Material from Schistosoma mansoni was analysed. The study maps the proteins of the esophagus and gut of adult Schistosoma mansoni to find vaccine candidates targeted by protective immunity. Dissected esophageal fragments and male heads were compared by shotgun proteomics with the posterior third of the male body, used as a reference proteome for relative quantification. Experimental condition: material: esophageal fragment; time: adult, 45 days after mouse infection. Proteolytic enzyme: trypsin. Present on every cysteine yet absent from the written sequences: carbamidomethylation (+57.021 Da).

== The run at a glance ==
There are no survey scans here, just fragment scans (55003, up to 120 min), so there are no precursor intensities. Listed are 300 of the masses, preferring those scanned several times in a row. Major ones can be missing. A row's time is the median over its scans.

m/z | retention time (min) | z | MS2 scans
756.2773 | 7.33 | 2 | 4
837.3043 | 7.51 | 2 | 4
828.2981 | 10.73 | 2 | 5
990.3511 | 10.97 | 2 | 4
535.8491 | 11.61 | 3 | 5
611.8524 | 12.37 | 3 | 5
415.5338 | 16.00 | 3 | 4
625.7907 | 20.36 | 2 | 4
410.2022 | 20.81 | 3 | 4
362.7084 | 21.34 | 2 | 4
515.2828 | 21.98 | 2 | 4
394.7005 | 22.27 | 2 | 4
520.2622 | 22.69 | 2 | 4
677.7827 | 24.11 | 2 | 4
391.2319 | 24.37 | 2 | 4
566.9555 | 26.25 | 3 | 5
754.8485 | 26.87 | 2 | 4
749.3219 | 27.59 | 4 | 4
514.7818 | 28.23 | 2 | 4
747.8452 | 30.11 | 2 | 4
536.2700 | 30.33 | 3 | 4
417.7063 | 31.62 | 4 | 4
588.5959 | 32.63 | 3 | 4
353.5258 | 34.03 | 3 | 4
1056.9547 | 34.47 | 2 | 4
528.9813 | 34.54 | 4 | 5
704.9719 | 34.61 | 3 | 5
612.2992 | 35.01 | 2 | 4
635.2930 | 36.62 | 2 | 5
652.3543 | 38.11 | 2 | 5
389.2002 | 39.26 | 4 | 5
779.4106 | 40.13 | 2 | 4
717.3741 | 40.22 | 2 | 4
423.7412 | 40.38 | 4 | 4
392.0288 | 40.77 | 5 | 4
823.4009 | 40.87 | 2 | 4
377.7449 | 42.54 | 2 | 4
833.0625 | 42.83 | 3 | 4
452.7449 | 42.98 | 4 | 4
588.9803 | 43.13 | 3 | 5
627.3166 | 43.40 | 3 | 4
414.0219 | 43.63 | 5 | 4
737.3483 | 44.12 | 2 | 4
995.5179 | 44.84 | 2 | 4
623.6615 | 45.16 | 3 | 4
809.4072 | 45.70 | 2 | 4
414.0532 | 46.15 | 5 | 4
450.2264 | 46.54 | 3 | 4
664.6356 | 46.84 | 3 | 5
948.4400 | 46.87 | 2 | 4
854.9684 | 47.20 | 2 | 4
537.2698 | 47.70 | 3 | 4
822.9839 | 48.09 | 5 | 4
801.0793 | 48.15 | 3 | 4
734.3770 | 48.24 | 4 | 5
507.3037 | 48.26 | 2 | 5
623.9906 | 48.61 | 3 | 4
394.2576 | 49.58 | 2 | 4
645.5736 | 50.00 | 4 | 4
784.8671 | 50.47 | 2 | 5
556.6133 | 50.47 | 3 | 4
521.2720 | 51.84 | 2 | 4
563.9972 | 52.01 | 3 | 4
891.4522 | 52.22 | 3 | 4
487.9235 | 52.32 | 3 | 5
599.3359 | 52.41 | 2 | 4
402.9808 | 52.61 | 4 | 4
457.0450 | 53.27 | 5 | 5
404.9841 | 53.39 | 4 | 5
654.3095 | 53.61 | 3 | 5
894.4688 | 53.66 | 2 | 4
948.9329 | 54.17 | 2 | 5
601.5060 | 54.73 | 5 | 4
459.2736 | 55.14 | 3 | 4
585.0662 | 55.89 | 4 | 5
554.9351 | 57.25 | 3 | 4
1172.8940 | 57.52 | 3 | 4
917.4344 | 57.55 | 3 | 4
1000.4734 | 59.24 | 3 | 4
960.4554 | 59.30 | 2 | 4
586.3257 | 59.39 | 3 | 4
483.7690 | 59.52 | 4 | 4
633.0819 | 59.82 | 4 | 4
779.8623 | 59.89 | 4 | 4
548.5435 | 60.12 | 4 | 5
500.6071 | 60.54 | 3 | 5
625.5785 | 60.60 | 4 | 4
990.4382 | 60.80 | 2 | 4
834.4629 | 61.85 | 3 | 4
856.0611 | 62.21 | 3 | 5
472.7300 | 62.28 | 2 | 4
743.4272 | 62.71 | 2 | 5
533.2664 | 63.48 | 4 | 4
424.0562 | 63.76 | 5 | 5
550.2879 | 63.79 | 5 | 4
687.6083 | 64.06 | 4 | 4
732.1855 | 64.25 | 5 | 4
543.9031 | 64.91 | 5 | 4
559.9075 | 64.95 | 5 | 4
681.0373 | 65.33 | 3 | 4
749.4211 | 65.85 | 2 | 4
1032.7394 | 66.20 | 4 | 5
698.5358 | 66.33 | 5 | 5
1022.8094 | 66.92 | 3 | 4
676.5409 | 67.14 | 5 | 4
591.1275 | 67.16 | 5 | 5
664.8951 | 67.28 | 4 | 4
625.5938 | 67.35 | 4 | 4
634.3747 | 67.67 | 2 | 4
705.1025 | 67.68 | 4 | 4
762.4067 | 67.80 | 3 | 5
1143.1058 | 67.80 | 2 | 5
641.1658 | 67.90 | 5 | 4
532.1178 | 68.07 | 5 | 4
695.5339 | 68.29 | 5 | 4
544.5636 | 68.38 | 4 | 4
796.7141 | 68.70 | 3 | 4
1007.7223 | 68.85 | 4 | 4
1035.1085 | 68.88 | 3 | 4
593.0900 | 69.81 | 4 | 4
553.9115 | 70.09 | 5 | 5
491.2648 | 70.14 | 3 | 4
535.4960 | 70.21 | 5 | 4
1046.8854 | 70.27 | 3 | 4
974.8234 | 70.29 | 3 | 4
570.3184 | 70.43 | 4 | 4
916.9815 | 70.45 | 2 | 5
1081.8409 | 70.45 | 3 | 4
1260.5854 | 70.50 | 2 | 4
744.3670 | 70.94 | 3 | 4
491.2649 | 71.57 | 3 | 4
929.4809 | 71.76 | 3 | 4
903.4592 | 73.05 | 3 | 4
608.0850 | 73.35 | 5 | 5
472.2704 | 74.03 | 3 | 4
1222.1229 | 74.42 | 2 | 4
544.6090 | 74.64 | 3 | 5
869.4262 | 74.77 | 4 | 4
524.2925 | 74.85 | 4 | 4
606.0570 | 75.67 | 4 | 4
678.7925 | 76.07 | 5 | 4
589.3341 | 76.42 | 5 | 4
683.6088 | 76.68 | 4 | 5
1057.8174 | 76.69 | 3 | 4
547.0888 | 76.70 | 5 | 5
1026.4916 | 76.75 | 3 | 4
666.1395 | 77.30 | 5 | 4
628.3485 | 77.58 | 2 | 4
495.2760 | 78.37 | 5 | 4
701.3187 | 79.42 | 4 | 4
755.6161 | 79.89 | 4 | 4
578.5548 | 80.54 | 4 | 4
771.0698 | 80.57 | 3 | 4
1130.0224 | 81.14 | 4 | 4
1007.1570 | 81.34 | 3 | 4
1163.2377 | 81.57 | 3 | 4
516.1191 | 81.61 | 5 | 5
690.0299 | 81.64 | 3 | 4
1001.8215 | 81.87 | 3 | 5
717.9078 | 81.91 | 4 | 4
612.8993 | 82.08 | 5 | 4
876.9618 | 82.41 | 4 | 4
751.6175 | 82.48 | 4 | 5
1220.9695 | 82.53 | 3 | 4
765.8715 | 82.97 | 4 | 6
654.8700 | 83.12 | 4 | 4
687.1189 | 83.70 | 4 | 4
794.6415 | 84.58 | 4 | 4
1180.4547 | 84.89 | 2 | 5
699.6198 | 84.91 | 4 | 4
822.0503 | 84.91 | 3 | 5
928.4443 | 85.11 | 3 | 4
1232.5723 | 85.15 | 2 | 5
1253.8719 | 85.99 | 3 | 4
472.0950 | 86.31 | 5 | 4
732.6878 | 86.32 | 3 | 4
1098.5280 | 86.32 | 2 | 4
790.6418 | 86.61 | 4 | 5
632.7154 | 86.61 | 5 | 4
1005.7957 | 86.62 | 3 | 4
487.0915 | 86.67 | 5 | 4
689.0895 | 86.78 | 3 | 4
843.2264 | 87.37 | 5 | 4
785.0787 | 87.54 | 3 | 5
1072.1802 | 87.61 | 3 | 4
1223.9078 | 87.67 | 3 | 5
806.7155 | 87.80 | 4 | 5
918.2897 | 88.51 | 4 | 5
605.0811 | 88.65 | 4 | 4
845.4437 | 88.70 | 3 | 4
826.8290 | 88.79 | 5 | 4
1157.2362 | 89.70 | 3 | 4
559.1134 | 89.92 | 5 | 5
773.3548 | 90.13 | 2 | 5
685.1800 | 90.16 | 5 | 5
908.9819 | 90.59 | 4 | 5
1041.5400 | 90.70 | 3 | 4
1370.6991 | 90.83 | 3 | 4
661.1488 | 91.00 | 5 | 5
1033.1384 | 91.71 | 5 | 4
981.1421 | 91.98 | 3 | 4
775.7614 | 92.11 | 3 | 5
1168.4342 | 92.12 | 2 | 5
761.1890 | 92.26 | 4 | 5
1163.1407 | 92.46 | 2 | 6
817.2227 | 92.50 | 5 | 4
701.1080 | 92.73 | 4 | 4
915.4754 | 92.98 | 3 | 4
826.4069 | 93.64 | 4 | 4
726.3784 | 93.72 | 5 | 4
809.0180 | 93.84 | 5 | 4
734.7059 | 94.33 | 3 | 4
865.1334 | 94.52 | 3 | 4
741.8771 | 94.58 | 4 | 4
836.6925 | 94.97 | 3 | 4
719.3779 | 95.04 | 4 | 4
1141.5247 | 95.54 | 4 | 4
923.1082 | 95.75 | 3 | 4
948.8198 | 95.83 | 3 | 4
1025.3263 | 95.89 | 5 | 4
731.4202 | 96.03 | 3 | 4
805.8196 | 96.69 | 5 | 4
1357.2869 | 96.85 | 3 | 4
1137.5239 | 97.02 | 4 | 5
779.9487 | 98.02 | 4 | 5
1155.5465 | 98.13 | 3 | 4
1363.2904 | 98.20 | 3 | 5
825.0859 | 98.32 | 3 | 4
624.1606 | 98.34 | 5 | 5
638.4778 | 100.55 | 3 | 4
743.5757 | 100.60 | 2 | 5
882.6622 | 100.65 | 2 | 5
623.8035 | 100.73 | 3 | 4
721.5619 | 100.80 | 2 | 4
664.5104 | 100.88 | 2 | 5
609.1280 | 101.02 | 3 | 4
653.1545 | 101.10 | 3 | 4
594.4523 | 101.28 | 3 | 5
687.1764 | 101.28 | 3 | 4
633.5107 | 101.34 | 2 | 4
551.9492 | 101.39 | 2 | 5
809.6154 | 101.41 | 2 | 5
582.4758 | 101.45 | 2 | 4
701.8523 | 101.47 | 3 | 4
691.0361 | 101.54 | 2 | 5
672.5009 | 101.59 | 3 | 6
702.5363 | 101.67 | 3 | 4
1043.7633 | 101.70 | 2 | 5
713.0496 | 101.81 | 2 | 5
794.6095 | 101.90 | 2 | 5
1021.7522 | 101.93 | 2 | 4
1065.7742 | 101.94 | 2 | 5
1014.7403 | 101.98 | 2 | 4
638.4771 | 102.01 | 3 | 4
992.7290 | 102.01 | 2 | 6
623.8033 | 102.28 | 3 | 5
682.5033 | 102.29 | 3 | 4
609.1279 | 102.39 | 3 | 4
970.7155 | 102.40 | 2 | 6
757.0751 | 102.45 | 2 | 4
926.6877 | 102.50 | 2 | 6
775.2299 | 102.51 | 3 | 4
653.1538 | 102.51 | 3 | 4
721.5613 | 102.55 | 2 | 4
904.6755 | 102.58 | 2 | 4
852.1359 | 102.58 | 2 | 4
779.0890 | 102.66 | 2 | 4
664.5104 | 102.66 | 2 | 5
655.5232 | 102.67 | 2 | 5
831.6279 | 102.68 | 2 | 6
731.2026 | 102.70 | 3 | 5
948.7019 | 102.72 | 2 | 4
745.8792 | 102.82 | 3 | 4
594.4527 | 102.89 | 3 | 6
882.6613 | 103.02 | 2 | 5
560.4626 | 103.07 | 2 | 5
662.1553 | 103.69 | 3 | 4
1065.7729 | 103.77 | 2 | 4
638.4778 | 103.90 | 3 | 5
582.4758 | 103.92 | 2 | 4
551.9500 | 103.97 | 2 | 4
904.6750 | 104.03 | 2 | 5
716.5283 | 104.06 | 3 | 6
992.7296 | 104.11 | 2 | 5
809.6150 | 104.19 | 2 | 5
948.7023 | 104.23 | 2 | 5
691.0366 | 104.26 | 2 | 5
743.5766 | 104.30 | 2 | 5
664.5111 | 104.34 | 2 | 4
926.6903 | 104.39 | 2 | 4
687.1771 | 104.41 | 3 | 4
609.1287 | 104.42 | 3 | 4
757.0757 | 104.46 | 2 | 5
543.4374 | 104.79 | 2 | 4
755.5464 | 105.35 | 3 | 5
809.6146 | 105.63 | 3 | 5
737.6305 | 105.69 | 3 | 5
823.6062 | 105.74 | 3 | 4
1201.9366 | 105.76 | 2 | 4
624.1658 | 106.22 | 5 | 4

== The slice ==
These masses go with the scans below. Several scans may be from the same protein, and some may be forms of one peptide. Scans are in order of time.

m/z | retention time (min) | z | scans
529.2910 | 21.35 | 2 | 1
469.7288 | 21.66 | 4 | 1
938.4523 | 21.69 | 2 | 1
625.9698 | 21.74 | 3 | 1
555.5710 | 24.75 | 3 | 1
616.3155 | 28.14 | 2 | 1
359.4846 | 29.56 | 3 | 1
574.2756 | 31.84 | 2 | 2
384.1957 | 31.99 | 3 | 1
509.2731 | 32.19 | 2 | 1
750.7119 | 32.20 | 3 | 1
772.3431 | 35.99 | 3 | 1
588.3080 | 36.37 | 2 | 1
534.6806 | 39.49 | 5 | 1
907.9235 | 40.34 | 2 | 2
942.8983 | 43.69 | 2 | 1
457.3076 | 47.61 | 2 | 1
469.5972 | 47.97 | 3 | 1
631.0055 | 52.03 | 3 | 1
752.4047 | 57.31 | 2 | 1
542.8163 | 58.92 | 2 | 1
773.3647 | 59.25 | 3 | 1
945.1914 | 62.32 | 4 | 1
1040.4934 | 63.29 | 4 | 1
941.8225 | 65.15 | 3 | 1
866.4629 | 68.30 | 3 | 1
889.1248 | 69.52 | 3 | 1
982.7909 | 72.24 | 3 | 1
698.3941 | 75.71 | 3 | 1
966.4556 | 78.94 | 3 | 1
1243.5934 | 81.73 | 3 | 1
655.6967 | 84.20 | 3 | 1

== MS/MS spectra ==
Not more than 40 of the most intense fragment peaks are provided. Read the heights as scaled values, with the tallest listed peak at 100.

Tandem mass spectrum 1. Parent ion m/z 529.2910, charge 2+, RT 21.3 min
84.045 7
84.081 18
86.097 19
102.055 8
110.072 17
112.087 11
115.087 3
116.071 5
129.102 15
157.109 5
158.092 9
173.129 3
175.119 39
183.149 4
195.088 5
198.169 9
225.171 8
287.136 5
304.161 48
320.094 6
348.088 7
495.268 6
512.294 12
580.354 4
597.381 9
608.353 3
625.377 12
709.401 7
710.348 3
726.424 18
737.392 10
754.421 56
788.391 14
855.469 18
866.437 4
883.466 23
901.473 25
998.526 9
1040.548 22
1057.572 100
Likeliest peptide: RIQNLEER
Match probability: 99%
Peak assignments: 84.045 imm E-H2O, 86.097 imm L/I, 102.055 imm E, 112.087 imm R-NH3, 157.109 y1-H2O, 158.092 y1-NH3, 175.119 y1, 287.136 y2-NH3, 304.161 y2, 495.268 b4-NH3, 512.294 b4, 597.381 a5, 608.353 b5-NH3, 625.377 b5, 726.424 a6, 737.392 b6-NH3, 754.421 b6, 788.391 y6, 855.469 a7, 866.437 b7-NH3, 883.466 b7, 901.473 y7, 1057.572 precursor

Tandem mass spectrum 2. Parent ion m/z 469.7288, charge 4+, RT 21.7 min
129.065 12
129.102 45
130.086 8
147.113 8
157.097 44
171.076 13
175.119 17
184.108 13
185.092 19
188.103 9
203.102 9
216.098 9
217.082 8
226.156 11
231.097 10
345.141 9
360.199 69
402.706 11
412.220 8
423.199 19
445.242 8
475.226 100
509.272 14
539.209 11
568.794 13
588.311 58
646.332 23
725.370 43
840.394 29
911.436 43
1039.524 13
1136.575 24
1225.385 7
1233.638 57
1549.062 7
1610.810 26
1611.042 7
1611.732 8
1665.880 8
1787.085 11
Likeliest peptide: SPNTENPPKADHLDANR
Match probability: 99%
Peak assignments: 157.097 a2, 175.119 y1, 185.092 b2, 188.103 int(NT-CO), 203.102 int(TE-CO), 216.098 int(NT), 226.156 int(PK), 231.097 int(TE), 345.141 int(NTE), 360.199 y3, 412.220 int(PKAD), 475.226 y4, 509.272 int(PPKAD), 568.794 y10++, 588.311 y5, 646.332 int(PPKADH), 725.370 y6, 840.394 y7, 911.436 y8, 1039.524 y9, 1136.575 y10, 1233.638 y11

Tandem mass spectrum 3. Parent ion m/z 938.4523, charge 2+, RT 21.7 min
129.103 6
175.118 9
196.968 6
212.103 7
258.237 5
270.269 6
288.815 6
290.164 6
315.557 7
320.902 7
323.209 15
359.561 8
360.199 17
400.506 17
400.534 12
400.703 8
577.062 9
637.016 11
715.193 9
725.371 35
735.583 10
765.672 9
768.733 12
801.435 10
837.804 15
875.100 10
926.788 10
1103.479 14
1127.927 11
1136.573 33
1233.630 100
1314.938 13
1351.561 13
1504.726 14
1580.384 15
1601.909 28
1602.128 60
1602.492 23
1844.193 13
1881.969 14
Same neutral mass as scan 2, at another charge and at about the same time. Recurring here: that scan's y1, y3, y6, y10 and y11.
Likeliest peptide: SPNTENPPKADHLDANR
Match probability: 90%
Peak assignments: 175.118 y1, 323.209 int(PPK), 360.199 y3, 725.371 y6, 1136.573 y10, 1233.630 y11

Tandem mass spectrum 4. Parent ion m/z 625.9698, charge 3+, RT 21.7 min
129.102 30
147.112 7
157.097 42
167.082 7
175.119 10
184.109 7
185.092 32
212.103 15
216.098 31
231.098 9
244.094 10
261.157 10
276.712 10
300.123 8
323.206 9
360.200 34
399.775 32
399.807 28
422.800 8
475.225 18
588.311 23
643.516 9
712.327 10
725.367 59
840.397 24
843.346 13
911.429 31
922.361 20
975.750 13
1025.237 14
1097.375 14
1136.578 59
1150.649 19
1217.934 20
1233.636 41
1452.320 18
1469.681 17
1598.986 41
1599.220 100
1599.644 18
The same neutral mass as scan 2, in a different charge state and at about the same time. Recurring here: scan 2's y3, y4, y5, y6, y7, y8, y10 and y11.
Likeliest peptide: SPNTENPPKADHLDANR
Match probability: 99%
Peak assignments: 157.097 a2, 167.082 b2-H2O, 175.119 y1, 184.109 int(PN-CO), 185.092 b2, 212.103 int(PN), 216.098 int(NT), 231.098 int(TE), 244.094 int(EN), 323.206 int(PPK), 360.200 y3, 475.225 y4, 588.311 y5, 725.367 y6, 840.397 y7, 911.429 y8, 1136.578 y10, 1233.636 y11

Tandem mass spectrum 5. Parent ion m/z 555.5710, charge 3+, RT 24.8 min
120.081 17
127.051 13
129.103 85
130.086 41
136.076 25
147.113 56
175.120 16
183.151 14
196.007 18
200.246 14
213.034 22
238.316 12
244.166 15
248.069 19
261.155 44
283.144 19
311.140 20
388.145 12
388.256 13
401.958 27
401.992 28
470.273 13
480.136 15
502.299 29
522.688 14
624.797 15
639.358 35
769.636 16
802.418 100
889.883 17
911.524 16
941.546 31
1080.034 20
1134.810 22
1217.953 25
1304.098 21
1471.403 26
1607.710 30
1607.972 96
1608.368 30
Likeliest peptide: SCGDDDNVYHNQIK
Match probability: 90%
Peak assignments: 129.103 y1-H2O, 130.086 y1-NH3, 136.076 imm Y, 147.113 y1, 248.069 b2, 388.256 y3, 502.299 y4, 639.358 y5, 802.418 y6

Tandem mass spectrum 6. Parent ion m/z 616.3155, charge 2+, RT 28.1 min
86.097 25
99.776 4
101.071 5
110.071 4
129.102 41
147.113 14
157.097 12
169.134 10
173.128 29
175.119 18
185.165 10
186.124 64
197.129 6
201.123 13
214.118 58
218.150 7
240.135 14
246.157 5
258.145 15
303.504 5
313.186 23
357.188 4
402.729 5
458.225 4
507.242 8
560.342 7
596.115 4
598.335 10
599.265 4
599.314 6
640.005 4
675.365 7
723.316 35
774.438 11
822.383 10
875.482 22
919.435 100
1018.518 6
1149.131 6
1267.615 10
Likeliest peptide: NVVPVSEADSSK
Match probability: 90%
Peak assignments: 129.102 y1-H2O, 147.113 y1, 169.134 int(VP-CO), 186.124 a2, 197.129 int(VP), 214.118 b2, 313.186 b3, 507.242 y5, 599.265 int(PVSEAD), 723.316 y7, 822.383 y8, 919.435 y9

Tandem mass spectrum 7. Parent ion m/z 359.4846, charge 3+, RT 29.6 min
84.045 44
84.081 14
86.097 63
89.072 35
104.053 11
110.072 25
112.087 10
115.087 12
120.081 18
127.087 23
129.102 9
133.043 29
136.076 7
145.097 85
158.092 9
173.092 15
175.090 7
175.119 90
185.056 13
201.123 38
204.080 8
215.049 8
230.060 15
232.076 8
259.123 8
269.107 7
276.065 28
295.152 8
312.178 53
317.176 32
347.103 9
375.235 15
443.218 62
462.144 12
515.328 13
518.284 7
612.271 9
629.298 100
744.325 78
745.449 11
Likeliest peptide: TACDWMHR
Match probability: 99%
Peak assignments: 104.053 imm M, 110.072 imm H, 112.087 imm R-NH3, 133.043 imm C(cam), 145.097 a2, 158.092 y1-NH3, 173.092 b2, 175.119 y1, 204.080 int(AC-CO), 232.076 int(AC), 269.107 int(MH), 276.065 int(CD), 295.152 y2-NH3, 312.178 y2, 347.103 int(ACD), 443.218 y3, 462.144 int(CDW), 612.271 y4-NH3, 629.298 y4, 744.325 y5

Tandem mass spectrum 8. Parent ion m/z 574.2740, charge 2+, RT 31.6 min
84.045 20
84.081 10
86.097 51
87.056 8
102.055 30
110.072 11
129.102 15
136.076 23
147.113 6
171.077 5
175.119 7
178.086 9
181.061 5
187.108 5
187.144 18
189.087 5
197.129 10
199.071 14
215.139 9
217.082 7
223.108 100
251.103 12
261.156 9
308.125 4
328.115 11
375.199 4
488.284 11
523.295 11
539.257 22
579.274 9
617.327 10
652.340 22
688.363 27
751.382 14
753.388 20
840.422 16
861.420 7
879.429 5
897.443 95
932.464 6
Likeliest peptide: SYGSTLYSNR
Match probability: 99%
Peak assignments: 86.097 imm L/I, 87.056 imm N, 136.076 imm Y, 171.077 int(ST-H2O), 175.119 y1, 187.144 int(TL-CO), 189.087 int(ST), 197.129 int(TL-H2O), 215.139 int(TL), 223.108 a2, 251.103 b2, 308.125 b3, 539.257 y4, 652.340 y5, 753.388 y6, 840.422 y7, 879.429 y8-H2O, 897.443 y8
Probably mixed in: ESEIAELNNK, 2+, precursor 573.79. Ions: 147.113 y1, 217.082 b2, 261.156 y2, 375.199 y3, 488.284 y4, 617.327 y5, 688.363 y6

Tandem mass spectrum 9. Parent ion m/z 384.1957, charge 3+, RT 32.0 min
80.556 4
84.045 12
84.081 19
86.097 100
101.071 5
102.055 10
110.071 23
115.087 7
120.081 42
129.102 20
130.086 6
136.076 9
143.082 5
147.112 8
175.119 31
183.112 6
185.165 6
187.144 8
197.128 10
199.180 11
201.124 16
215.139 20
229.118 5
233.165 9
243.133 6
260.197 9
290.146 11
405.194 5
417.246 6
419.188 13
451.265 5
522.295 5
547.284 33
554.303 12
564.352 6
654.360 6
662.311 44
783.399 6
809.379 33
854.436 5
Likeliest peptide: VELFDKEDR
Match probability: 99%
Peak assignments: 84.045 imm E-H2O, 84.081 imm K-NH3, 86.097 imm L/I, 102.055 imm E, 120.081 imm F, 175.119 y1, 201.124 a2, 215.139 int(EL-CO), 229.118 b2, 243.133 int(EL), 290.146 y2, 405.194 y6++, 419.188 y3, 547.284 y4, 662.311 y5, 809.379 y6

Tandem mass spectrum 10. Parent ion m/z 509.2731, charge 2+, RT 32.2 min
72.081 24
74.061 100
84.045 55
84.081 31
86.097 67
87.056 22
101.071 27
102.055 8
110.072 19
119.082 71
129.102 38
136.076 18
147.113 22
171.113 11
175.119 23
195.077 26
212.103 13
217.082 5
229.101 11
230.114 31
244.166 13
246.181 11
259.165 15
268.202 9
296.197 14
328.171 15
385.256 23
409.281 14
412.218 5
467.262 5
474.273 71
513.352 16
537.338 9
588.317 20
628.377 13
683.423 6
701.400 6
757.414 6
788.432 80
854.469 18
Likeliest peptide: TQSLNPMVK
Match probability: 99%
Peak assignments: 72.081 imm V, 74.061 a1, 84.045 imm Q-NH3, 84.081 imm K-NH3, 86.097 imm L/I, 87.056 imm N, 101.071 imm Q, 129.102 y1-H2O, 147.113 y1, 212.103 b2-H2O, 229.101 int(PM), 230.114 b2, 246.181 y2, 328.171 int(PMV), 412.218 b4-H2O, 474.273 y4, 588.317 y5, 701.400 y6, 788.432 y7

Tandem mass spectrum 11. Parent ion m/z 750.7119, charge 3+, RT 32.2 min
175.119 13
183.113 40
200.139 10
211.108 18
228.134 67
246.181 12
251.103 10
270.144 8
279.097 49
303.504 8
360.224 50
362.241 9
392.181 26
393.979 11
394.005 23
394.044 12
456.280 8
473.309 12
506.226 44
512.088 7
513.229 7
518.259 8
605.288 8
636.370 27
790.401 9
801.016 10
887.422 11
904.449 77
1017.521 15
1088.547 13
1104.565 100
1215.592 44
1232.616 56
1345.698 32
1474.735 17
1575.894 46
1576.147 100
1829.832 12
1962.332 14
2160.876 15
Likeliest peptide: LNSSSSTVEIQSINNANESKK
Match probability: 90%
Peak assignments: 200.139 a2, 211.108 b2-NH3, 228.134 b2, 362.241 y3, 790.401 y7, 887.422 b9-H2O, 904.449 y8, 1017.521 y9, 1104.565 y10, 1215.592 b12-H2O, 1232.616 y11, 1345.698 y12, 1474.735 y13

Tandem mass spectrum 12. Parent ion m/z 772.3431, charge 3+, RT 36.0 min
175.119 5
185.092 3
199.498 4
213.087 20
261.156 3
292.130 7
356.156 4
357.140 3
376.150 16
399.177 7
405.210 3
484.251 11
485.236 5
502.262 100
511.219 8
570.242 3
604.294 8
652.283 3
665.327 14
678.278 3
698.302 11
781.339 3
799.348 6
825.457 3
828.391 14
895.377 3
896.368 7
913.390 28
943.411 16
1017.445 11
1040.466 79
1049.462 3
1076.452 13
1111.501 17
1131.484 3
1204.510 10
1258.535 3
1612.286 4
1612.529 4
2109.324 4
Likeliest peptide: NFHGNQTNYQAPDYYPGSNK
Match probability: 99%
Peak assignments: 185.092 int(PD-CO), 213.087 int(PD), 261.156 y2, 292.130 int(YQ), 356.156 int(PGSN), 376.150 int(PDY), 399.177 b3, 405.210 y4, 484.251 y5-H2O, 485.236 y5-NH3, 502.262 y5, 570.242 b5, 665.327 y6, 698.302 b6, 781.339 b7-H2O, 799.348 b7, 828.391 y7, 895.377 b8-H2O, 896.368 b8-NH3, 913.390 b8, 943.411 y8, 1040.466 y9, 1076.452 b9, 1111.501 y10, 1204.510 b10, 1258.535 b11-NH3

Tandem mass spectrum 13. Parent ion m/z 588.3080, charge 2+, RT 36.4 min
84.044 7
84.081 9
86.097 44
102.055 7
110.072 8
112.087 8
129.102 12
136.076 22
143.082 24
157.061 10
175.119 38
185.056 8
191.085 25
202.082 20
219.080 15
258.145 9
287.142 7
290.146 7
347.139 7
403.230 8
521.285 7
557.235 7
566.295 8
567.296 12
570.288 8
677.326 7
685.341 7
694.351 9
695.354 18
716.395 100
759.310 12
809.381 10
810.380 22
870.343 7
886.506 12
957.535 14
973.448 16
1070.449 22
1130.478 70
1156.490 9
Likeliest peptide: SMAGLPSGSIQK
Match probability: 90%
Peak assignments: 84.044 imm Q-NH3, 84.081 imm K-NH3, 86.097 imm L/I, 129.102 y1-H2O, 191.085 a2, 219.080 b2, 258.145 y2-NH3, 347.139 b4, 570.288 int(PSGSIQ), 716.395 y7, 886.506 y9, 957.535 y10

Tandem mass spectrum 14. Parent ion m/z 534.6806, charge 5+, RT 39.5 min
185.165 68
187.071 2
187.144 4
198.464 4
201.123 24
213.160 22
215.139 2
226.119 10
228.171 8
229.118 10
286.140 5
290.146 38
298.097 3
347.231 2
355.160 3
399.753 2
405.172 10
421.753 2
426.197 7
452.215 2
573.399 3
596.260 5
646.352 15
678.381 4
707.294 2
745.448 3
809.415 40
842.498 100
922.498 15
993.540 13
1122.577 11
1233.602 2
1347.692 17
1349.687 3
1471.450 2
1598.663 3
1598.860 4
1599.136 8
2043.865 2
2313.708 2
Likeliest peptide: VIVEGICHQGTKPQEAIYIKDDR
Match probability: 90%
Peak assignments: 185.165 a2, 187.071 int(EG), 201.123 int(VE-CO), 213.160 b2, 226.119 int(PQ), 229.118 int(VE), 286.140 int(VEG), 290.146 y2, 298.097 int(CH), 355.160 int(PQE), 405.172 y3, 426.197 int(PQEA), 646.352 y5, 809.415 y6, 922.498 y7, 993.540 y8, 1122.577 y9, 1233.602 y10-NH3, 1347.692 y11
Probably mixed in: VKPGDIISIK, 2+, precursor 535.33. Ions: 228.171 b2, 347.231 y3, 573.399 y5, 745.448 y7, 842.498 y8

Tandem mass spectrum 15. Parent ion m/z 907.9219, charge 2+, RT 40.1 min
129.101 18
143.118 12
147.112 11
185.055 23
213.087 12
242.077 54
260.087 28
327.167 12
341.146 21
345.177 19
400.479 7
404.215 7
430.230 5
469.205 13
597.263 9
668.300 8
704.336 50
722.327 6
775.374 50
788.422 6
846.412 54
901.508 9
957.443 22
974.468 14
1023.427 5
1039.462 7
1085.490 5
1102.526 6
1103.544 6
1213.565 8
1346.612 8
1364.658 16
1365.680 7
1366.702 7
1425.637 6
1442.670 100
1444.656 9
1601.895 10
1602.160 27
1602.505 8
Likeliest peptide: DSGIPDQQQAAGGWQEK
Match probability: 99%
Peak assignments: 129.101 y1-H2O, 147.112 y1, 185.055 b2-H2O, 213.087 int(PD), 242.077 b3-H2O, 260.087 b3, 341.146 int(PDQ), 404.215 y3, 469.205 int(PDQQ), 597.263 int(PDQQQ), 668.300 int(PDQQQA), 704.336 y6, 775.374 y7, 846.412 y8, 957.443 y9-NH3, 974.468 y9, 1102.526 y10, 1213.565 y11-NH3, 1425.637 y13-NH3, 1442.670 y13

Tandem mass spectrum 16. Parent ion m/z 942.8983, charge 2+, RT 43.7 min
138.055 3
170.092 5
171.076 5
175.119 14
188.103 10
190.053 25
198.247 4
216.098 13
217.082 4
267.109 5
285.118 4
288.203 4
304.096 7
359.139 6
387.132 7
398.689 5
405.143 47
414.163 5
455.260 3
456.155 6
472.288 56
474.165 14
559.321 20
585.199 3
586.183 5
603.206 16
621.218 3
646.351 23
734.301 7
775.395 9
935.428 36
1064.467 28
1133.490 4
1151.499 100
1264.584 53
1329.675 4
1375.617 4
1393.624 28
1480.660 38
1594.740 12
Likeliest peptide: [Acetyl]-M[Oxidation]NTSELSECESSPSIR
Match probability: 99%
Peak assignments: 175.119 y1, 188.103 int(NT-CO), 190.053 b1, 216.098 int(NT), 217.082 int(SE), 288.203 y2, 304.096 b2, 387.132 b3-H2O, 405.143 b3, 455.260 y4-NH3, 472.288 y4, 474.165 b4-H2O, 559.321 y5, 603.206 b5-H2O, 621.218 b5, 646.351 y6, 734.301 b6, 775.395 y7, 935.428 y8, 1064.467 y9, 1133.490 y10-H2O, 1151.499 y10, 1264.584 y11, 1375.617 y12-H2O, 1393.624 y12, 1480.660 y13

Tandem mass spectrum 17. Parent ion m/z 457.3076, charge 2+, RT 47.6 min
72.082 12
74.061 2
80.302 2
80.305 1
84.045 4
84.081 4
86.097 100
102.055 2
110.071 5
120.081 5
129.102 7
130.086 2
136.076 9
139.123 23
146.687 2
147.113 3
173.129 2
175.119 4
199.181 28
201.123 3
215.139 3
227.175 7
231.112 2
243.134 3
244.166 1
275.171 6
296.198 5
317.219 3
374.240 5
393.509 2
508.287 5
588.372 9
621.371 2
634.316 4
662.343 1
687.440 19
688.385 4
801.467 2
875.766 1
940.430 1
Likeliest peptide: LIVTLVGAK
Match probability: 99%
Peak assignments: 72.082 imm V, 74.061 imm T, 84.081 imm K-NH3, 86.097 imm L/I, 129.102 y1-H2O, 130.086 y1-NH3, 147.113 y1, 199.181 a2, 201.123 y2-NH3, 215.139 int(TL), 227.175 b2, 244.166 y5++, 275.171 y3, 374.240 y4, 588.372 y6, 687.440 y7

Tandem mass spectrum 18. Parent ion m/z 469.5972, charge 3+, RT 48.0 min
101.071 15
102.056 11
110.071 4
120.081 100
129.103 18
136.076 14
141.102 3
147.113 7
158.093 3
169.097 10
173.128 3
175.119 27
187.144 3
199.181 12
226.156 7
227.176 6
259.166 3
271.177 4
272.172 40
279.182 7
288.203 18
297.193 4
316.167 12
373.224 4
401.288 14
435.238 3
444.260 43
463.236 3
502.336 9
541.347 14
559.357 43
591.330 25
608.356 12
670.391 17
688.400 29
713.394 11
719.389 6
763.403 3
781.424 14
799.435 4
Likeliest peptide: KPAFFQEGTILR
Match probability: 99%
Peak assignments: 101.071 imm Q, 102.056 imm E, 120.081 imm F, 141.102 int(PA-CO), 158.093 y1-NH3, 169.097 int(PA), 175.119 y1, 199.181 int(IL-CO), 226.156 b2, 227.176 int(IL), 271.177 y2-NH3, 279.182 b3-H2O, 288.203 y2, 297.193 b3, 316.167 int(PAF), 401.288 y3, 444.260 b4, 463.236 int(PAFF), 502.336 y4, 541.347 y5-H2O, 559.357 y5, 591.330 b5, 670.391 y6-H2O, 688.400 y6, 719.389 b6, 799.435 y7-NH3

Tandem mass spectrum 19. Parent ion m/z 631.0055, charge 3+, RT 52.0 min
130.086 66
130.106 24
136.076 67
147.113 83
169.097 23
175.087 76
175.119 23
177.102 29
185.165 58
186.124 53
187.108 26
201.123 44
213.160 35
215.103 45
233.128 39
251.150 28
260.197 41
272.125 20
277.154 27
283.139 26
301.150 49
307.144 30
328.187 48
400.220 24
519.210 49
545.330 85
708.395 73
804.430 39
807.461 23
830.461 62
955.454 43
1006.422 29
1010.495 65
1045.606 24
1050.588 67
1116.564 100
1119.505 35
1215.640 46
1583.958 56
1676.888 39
Likeliest peptide: GKDVLYVGDHVYGDILK
Match probability: 99%
Peak assignments: 130.086 y1-NH3, 136.076 imm Y, 147.113 y1, 169.097 b2-NH3, 185.165 int(VL-CO), 186.124 b2, 187.108 int(DV-CO), 213.160 int(VL), 215.103 int(DV), 260.197 y2, 272.125 int(VGD), 277.154 int(LY), 283.139 b3-H2O, 301.150 b3, 328.187 int(DVL), 400.220 b4, 545.330 y5, 708.395 y6, 807.461 y7, 1116.564 y10, 1215.640 y11

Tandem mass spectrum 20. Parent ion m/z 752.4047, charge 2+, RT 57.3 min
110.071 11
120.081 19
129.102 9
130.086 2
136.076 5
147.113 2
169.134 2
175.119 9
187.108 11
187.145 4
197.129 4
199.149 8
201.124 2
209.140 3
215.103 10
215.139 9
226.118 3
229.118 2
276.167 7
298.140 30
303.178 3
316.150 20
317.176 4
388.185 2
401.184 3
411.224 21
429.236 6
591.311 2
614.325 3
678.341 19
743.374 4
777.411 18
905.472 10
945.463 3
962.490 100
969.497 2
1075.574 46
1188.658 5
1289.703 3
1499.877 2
Likeliest peptide: DVTLLGQVSSVETR
Match probability: 99%
Peak assignments: 175.119 y1, 187.108 a2, 187.145 int(TL-CO), 197.129 int(TL-H2O), 201.124 int(VT), 215.103 b2, 215.139 int(TL), 229.118 int(VE), 276.167 y2, 298.140 b3-H2O, 316.150 b3, 388.185 y3-NH3, 411.224 b4-H2O, 429.236 b4, 591.311 y5, 678.341 y6, 777.411 y7, 905.472 y8, 945.463 y9-NH3, 962.490 y9, 1075.574 y10, 1188.658 y11, 1289.703 y12

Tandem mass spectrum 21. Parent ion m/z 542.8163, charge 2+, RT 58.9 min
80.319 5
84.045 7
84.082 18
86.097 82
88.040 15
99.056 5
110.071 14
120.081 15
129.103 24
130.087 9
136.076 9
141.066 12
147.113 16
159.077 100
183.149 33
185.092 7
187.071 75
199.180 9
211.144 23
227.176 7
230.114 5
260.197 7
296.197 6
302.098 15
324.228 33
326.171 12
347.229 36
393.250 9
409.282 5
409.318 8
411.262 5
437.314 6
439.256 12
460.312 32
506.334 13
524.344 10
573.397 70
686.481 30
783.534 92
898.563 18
Likeliest peptide: DADPILISLK
Match probability: 99%
Peak assignments: 84.082 imm K-NH3, 86.097 imm L/I, 88.040 a1, 129.103 y1-H2O, 130.087 y1-NH3, 147.113 y1, 159.077 a2, 183.149 int(PI-CO), 187.071 b2, 199.180 int(IL-CO), 211.144 int(PI), 227.176 int(IL), 260.197 y2, 302.098 b3, 324.228 int(PIL), 326.171 int(DPI), 347.229 y3, 437.314 int(PILI), 439.256 int(DPIL), 460.312 y4, 524.344 int(PILIS), 573.397 y5, 686.481 y6, 783.534 y7, 898.563 y8

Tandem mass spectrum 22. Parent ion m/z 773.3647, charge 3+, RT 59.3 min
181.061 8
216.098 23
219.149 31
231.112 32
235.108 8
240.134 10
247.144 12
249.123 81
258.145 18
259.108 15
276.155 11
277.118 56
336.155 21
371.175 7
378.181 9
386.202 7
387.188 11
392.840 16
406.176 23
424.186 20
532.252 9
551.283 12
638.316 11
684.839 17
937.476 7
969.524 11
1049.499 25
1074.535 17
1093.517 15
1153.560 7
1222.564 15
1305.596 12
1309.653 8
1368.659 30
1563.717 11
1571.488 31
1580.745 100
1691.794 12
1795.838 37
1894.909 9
Likeliest peptide: EFFVSQPDYRPQWSFQEK
Match probability: 99%
Peak assignments: 216.098 int(SQ), 219.149 int(FV-CO), 235.108 int(SF), 247.144 int(FV), 249.123 a2, 258.145 y2-H2O, 259.108 b2-H2O, 276.155 y2, 277.118 b2, 386.202 y3-H2O, 387.188 y3-NH3, 406.176 b3-H2O, 424.186 b3, 532.252 int(PDYR), 551.283 y4, 638.316 y5, 684.839 y10++, 1049.499 y8, 1368.659 y10, 1563.717 y12-NH3, 1580.745 y12, 1691.794 y13-NH3, 1795.838 y14, 1894.909 y15

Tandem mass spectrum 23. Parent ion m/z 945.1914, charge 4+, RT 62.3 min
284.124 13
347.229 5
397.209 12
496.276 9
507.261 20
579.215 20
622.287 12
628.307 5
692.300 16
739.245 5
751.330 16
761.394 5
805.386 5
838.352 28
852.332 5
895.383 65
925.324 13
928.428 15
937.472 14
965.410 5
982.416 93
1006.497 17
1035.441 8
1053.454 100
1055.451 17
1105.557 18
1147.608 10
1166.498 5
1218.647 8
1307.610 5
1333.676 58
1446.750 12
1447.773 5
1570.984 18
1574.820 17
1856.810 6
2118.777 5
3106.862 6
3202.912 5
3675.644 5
Likeliest peptide: DAPLVAGHTGSVLDIQWCPHNDDLIASGSEDCTVK
Match probability: 99%
Peak assignments: 284.124 b3, 347.229 y3, 397.209 b4, 496.276 b5, 507.261 y4, 579.215 int(PHNDD), 622.287 y5, 692.300 int(PHNDDL), 751.330 y6, 761.394 b8, 895.383 y8, 982.416 y9, 1006.497 b11, 1035.441 y10-H2O, 1053.454 y10, 1105.557 b12, 1166.498 y20++, 1218.647 b13, 1333.676 b14, 1446.750 b15, 1574.820 b16

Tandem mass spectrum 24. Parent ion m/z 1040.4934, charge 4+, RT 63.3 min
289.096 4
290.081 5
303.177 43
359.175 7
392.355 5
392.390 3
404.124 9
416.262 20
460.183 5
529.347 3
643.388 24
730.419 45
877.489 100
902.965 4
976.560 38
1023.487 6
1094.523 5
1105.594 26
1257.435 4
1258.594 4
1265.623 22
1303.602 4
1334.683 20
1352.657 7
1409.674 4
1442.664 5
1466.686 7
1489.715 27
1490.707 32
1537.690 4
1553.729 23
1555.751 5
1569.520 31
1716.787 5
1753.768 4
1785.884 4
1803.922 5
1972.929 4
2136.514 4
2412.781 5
Likeliest peptide: VVCQDTGQPSIGHHMGPLETGQIYSGGSCEVFSNLIGAR
Match probability: 90%
Peak assignments: 289.096 int(CQ), 290.081 int(CE), 303.177 y3, 359.175 b3, 404.124 int(CQD), 416.262 y4, 529.347 y5, 643.388 y6, 730.419 y7, 877.489 y8, 976.560 y9, 1105.594 y10, 1265.623 y11, 1303.602 b24++, 1352.657 y12, 1409.674 y13, 1466.686 y14, 1553.729 y15, 1716.787 y16

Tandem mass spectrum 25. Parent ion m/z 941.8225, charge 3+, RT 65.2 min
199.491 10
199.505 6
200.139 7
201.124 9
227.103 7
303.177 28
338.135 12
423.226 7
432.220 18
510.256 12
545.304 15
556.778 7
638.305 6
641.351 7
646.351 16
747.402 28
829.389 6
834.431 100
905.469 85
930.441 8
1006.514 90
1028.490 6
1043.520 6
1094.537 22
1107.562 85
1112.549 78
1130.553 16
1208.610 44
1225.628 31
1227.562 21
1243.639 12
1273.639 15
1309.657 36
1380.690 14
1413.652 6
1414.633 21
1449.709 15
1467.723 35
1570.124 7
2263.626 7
Likeliest peptide: IPETTVTAETSILSATTTTASTTLEQR
Match probability: 99%
Peak assignments: 201.124 int(TV), 227.103 int(PE), 303.177 y2, 423.226 b4-H2O, 432.220 y3, 545.304 y4, 641.351 b6, 646.351 y5, 747.402 y6, 834.431 y7, 905.469 y8, 1006.514 y9, 1043.520 b10, 1107.562 y10, 1112.549 b11-H2O, 1130.553 b11, 1208.610 y11, 1225.628 b12-H2O, 1243.639 b12, 1309.657 y12, 1380.690 y13, 1449.709 y14-H2O, 1467.723 y14

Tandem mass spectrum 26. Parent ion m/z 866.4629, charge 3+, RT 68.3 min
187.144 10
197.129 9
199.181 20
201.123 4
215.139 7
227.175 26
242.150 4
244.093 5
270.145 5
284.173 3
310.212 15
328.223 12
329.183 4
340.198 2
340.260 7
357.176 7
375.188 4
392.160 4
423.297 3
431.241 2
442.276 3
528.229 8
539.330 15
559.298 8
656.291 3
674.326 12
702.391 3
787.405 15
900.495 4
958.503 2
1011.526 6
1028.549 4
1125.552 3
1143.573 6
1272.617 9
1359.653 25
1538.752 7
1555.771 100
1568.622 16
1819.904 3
Likeliest peptide: LLTLQSSSLVPVSEDQIIDQFHK
Match probability: 99%
Peak assignments: 187.144 int(LT-CO), 197.129 int(VP), 199.181 a2, 201.123 int(SL), 215.139 int(LT), 227.175 b2, 242.150 int(LQ), 244.093 int(DQ), 284.173 y2, 310.212 b3-H2O, 328.223 b3, 329.183 int(LQS), 357.176 int(DQI), 375.188 int(SSSL), 423.297 b4-H2O, 431.241 y3, 528.229 int(PVSED), 559.298 y4, 656.291 int(PVSEDQ), 674.326 y5, 787.405 y6, 900.495 y7, 1011.526 y8-NH3, 1028.549 y8, 1143.573 y9, 1272.617 y10, 1359.653 y11, 1538.752 y13-NH3, 1555.771 y13

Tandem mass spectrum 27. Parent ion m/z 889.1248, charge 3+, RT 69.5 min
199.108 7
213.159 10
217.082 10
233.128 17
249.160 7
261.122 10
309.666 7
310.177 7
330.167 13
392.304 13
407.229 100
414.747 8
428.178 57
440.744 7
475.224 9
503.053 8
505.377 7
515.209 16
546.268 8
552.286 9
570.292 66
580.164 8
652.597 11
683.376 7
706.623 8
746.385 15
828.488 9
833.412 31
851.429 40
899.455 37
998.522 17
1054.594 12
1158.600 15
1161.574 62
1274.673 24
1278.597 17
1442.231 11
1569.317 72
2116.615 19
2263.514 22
Likeliest peptide: SPHDLTLSPTNDIIYVSEIYPYK
Match probability: 90%
Peak assignments: 199.108 int(PT), 217.082 int(SE), 233.128 int(YP-CO), 261.122 int(YP), 310.177 y2, 330.167 int(DLT), 407.229 y3, 428.178 int(PTND), 552.286 y4-H2O, 570.292 y4, 683.376 y5, 746.385 b7-H2O, 833.412 b8-H2O, 851.429 b8, 899.455 y7, 998.522 y8, 1161.574 y9, 1274.673 y10, 1278.597 b12

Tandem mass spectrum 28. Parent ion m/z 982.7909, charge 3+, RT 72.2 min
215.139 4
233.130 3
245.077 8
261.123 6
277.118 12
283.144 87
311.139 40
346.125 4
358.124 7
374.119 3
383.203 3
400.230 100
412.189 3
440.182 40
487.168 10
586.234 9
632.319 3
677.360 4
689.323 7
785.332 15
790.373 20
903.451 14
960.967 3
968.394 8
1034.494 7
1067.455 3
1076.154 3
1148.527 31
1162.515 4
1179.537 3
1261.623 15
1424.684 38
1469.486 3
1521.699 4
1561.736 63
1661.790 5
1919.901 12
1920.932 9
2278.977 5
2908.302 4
Likeliest peptide: YFEITDEQPYVHYINMLTSSDPQR
Match probability: 99%
Peak assignments: 215.139 int(IT), 233.130 int(PY-CO), 245.077 int(DE), 261.123 int(PY), 277.118 int(FE), 283.144 a2, 311.139 b2, 346.125 int(TDE), 383.203 y3-NH3, 400.230 y3, 412.189 a3, 440.182 b3, 689.323 y6, 790.373 y7, 903.451 y8, 960.967 y16++, 1034.494 y9, 1148.527 y10, 1261.623 y11, 1424.684 y12, 1561.736 y13, 1920.932 y16

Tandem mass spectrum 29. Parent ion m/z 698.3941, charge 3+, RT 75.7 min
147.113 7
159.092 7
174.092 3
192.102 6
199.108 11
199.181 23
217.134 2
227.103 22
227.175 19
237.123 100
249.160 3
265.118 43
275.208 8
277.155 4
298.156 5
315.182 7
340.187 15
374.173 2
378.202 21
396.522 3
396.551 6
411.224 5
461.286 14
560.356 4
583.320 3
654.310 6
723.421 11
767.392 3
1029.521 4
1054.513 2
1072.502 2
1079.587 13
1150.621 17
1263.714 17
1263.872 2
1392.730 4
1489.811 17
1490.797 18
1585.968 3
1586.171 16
Likeliest peptide: TYLIIPELANEIYVWKK
Match probability: 99%
Peak assignments: 147.113 y1, 159.092 imm W, 199.108 int(PE-CO), 199.181 int(LI-CO), 227.103 int(PE), 227.175 int(LI), 237.123 a2, 249.160 int(YL-CO), 265.118 b2, 275.208 y2, 277.155 int(YL), 315.182 int(WK), 340.187 int(IPE), 378.202 b3, 411.224 int(PELA), 461.286 y3, 560.356 y4, 654.310 int(PELANE), 723.421 y5, 1079.587 y8, 1150.621 y9, 1263.714 y10, 1489.811 y12

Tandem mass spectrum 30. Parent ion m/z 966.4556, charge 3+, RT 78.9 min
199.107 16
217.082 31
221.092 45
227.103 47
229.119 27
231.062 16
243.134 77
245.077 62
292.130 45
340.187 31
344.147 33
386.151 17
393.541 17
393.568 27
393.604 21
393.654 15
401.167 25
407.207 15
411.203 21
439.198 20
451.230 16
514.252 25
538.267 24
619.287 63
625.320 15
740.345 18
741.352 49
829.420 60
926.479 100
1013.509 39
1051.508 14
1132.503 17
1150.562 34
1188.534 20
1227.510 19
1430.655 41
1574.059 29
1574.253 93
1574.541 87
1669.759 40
Likeliest peptide: YGAFVKPQCVEAGDFPELGIDDLDEI
Match probability: 90%
Peak assignments: 221.092 b2, 243.134 y2-H2O, 292.130 b3, 340.187 int(PEL), 344.147 int(IDD), 386.151 int(PQC), 401.167 int(GIDD), 411.203 a4, 439.198 b4, 538.267 b5, 625.320 int(PELGID), 1051.508 b9, 1669.759 b15

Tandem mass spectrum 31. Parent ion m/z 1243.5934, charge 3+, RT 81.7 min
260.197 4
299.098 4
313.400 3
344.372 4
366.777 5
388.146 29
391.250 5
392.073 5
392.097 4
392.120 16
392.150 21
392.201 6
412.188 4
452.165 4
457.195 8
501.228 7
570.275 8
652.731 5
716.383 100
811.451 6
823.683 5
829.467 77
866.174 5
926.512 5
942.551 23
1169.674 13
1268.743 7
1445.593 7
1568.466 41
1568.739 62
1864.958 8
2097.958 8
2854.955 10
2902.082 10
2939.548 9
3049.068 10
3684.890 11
Likeliest peptide: DSNAISSDTASSLSDDGQLTCFSTVNLILPTEELK
Match probability: 90%
Peak assignments: 260.197 y2, 299.098 b3-H2O, 388.146 b4, 457.195 int(PTEE), 501.228 b5, 570.275 int(PTEEL), 716.383 y6, 811.451 y7-H2O, 829.467 y7, 942.551 y8, 1169.674 y10, 1268.743 y11, 1864.958 y16

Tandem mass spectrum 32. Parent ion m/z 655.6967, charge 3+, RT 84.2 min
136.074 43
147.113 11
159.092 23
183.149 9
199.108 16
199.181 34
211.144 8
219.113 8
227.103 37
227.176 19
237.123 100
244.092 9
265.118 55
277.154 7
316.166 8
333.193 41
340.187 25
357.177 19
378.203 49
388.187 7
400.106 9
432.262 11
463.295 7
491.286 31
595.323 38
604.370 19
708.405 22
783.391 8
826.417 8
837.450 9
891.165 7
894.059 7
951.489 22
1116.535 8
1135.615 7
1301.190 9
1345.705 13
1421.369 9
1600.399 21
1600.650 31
Relative to scan 29, this peptide measures about 128.09 Da lighter. The peaks in common include scan 29's b2, b3 and y1. Moved by the same mass: that scan's y3 to 333.193 (y2 here), y4 to 432.262 (y3 here), y5 to 595.323 (y4 here), y8 to 951.489 (y7 here), y10 to 1135.615 (y9 here).
Likeliest peptide: TYLIIPELANEIYVWK
Match probability: 99%
Peak assignments: 136.074 imm Y, 147.113 y1, 159.092 imm W, 183.149 int(IP-CO), 199.108 int(PE-CO), 199.181 int(LI-CO), 211.144 int(IP), 227.103 int(PE), 227.176 int(LI), 237.123 a2, 244.092 int(NE), 265.118 b2, 277.154 int(YL), 316.166 y2-NH3, 333.193 y2, 340.187 int(IPE), 357.177 int(NEI), 378.203 b3, 432.262 y3, 463.295 a4, 491.286 b4, 595.323 y4, 604.370 b5, 708.405 y5, 837.450 y6, 951.489 y7, 1135.615 y9

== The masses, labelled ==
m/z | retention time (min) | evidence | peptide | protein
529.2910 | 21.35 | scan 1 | RIQNLEER | Coronin (A0A3Q0KCF9)
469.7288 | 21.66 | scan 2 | SPNTENPPKADHLDANR | Coronin (A0A3Q0KCF9)
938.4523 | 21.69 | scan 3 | SPNTENPPKADHLDANR | Coronin (A0A3Q0KCF9)
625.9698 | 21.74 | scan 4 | SPNTENPPKADHLDANR | Coronin (A0A3Q0KCF9)
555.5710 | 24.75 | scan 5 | SCGDDDNVYHNQIK | C2 domain-containing protein (A0A5K4F0M3)
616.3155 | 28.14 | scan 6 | NVVPVSEADSSK | C2 domain-containing protein (A0A5K4F0M3)
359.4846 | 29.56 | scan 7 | TACDWMHR | Putative cytosolic purine 5-nucleotidase (A0A3Q0KP95)
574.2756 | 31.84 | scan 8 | SYGSTLYSNR | Putative arf gtpase-activating protein (A0A3Q0KQ26)
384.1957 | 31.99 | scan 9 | VELFDKEDR | Putative tubulin-specific chaperone B (Tubulin folding cofactor B) (G4V5V7)
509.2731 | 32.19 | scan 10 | TQSLNPMVK | SUMO-activating enzyme subunit 1 (G4VBY2)
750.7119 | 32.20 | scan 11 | LNSSSSTVEIQSINNANESKK | Dynactin subunit 4 (G4VLH7)
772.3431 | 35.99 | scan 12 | NFHGNQTNYQAPDYYPGSNK | Putative arf gtpase-activating protein (A0A3Q0KQ26)
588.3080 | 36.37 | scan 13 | SMAGLPSGSIQK | SUMO-activating enzyme subunit 1 (G4VBY2)
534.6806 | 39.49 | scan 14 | VIVEGICHQGTKPQEAIYIKDDR | Coronin (A0A3Q0KCF9)
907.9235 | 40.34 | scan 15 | DSGIPDQQQAAGGWQEK | Dynactin subunit 4 (G4VLH7)
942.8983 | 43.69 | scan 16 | [Acetyl]-M[Oxidation]NTSELSECESSPSIR | Putative cytosolic purine 5-nucleotidase (A0A3Q0KP95)
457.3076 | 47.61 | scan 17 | LIVTLVGAK | C2 domain-containing protein (A0A5K4F0M3)
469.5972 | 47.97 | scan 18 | KPAFFQEGTILR | Putative cytosolic purine 5-nucleotidase (A0A3Q0KP95)
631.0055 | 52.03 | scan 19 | GKDVLYVGDHVYGDILK | Putative cytosolic purine 5-nucleotidase (A0A3Q0KP95)
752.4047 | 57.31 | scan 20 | DVTLLGQVSSVETR | Peptidylglycine monooxygenase (A0A5K4FA92)
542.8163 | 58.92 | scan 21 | DADPILISLK | Coronin (A0A3Q0KCF9)
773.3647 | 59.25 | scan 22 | EFFVSQPDYRPQWSFQEK | Putative arf gtpase-activating protein (A0A3Q0KQ26)
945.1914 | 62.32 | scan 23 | DAPLVAGHTGSVLDIQWCPHNDDLIASGSEDCTVK | Coronin (A0A3Q0KCF9)
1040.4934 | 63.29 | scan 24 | VVCQDTGQPSIGHHMGPLETGQIYSGGSCEVFSNLIGAR | Putative cytosolic purine 5-nucleotidase (A0A3Q0KP95)
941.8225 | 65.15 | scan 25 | IPETTVTAETSILSATTTTASTTLEQR | Dynactin subunit 4 (G4VLH7)
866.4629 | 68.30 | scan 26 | LLTLQSSSLVPVSEDQIIDQFHK | Dynactin subunit 4 (G4VLH7)
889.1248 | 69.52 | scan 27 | SPHDLTLSPTNDIIYVSEIYPYK | Peptidylglycine monooxygenase (A0A5K4FA92)
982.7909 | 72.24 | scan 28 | YFEITDEQPYVHYINMLTSSDPQR | Coronin (A0A3Q0KCF9)
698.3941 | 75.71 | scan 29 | TYLIIPELANEIYVWKK | Putative cytosolic purine 5-nucleotidase (A0A3Q0KP95)
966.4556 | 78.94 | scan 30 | YGAFVKPQCVEAGDFPELGIDDLDEI | Putative tubulin-specific chaperone B (Tubulin folding cofactor B) (G4V5V7)
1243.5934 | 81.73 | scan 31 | DSNAISSDTASSLSDDGQLTCFSTVNLILPTEELK | Dynactin subunit 4 (G4VLH7)
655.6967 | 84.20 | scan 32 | TYLIIPELANEIYVWK | Putative cytosolic purine 5-nucleotidase (A0A3Q0KP95)

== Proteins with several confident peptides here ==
- Scans 1, 2, 3, 4, 14, 21, 23 and 28: 6 peptides of Coronin (A0A3Q0KCF9). These scans cover residues 68-102, 204-226, 287-310, 378-387, 438-454 and 507-514 of its 534 residues.
- Scans 5, 6 and 17: 3 peptides of C2 domain-containing protein (A0A5K4F0M3). These scans cover residues 119-132, 560-568 and 578-589 of its 1202 residues.
- Scans 7, 16, 18, 19, 24, 29 and 32: 7 peptides of Putative cytosolic purine 5-nucleotidase (A0A3Q0KP95). These scans cover residues 1-16, 193-200, 279-346 and 355-371 of its 546 residues.
- Scans 8, 12 and 22: 3 peptides of Putative arf gtpase-activating protein (A0A3Q0KQ26). These scans cover residues 85-102, 157-176 and 345-354 of its 452 residues.
- Scans 9 and 30: 2 peptides of Putative tubulin-specific chaperone B (Tubulin folding cofactor B) (G4V5V7). These scans cover residues 48-56 and 217-242 of its 242 residues.
- Scans 10 and 13: 2 peptides of SUMO-activating enzyme subunit 1 (G4VBY2). These scans cover residues 99-107 and 191-202 of its 352 residues.
- Scans 11, 15, 25, 26 and 31: 5 peptides of Dynactin subunit 4 (G4VLH7). These scans cover residues 118-134, 398-453, 502-524 and 568-594 of its 620 residues.
- Scans 20 and 27: 2 peptides of Peptidylglycine monooxygenase (A0A5K4FA92). These scans cover residues 364-377 and 733-755 of its 969 residues.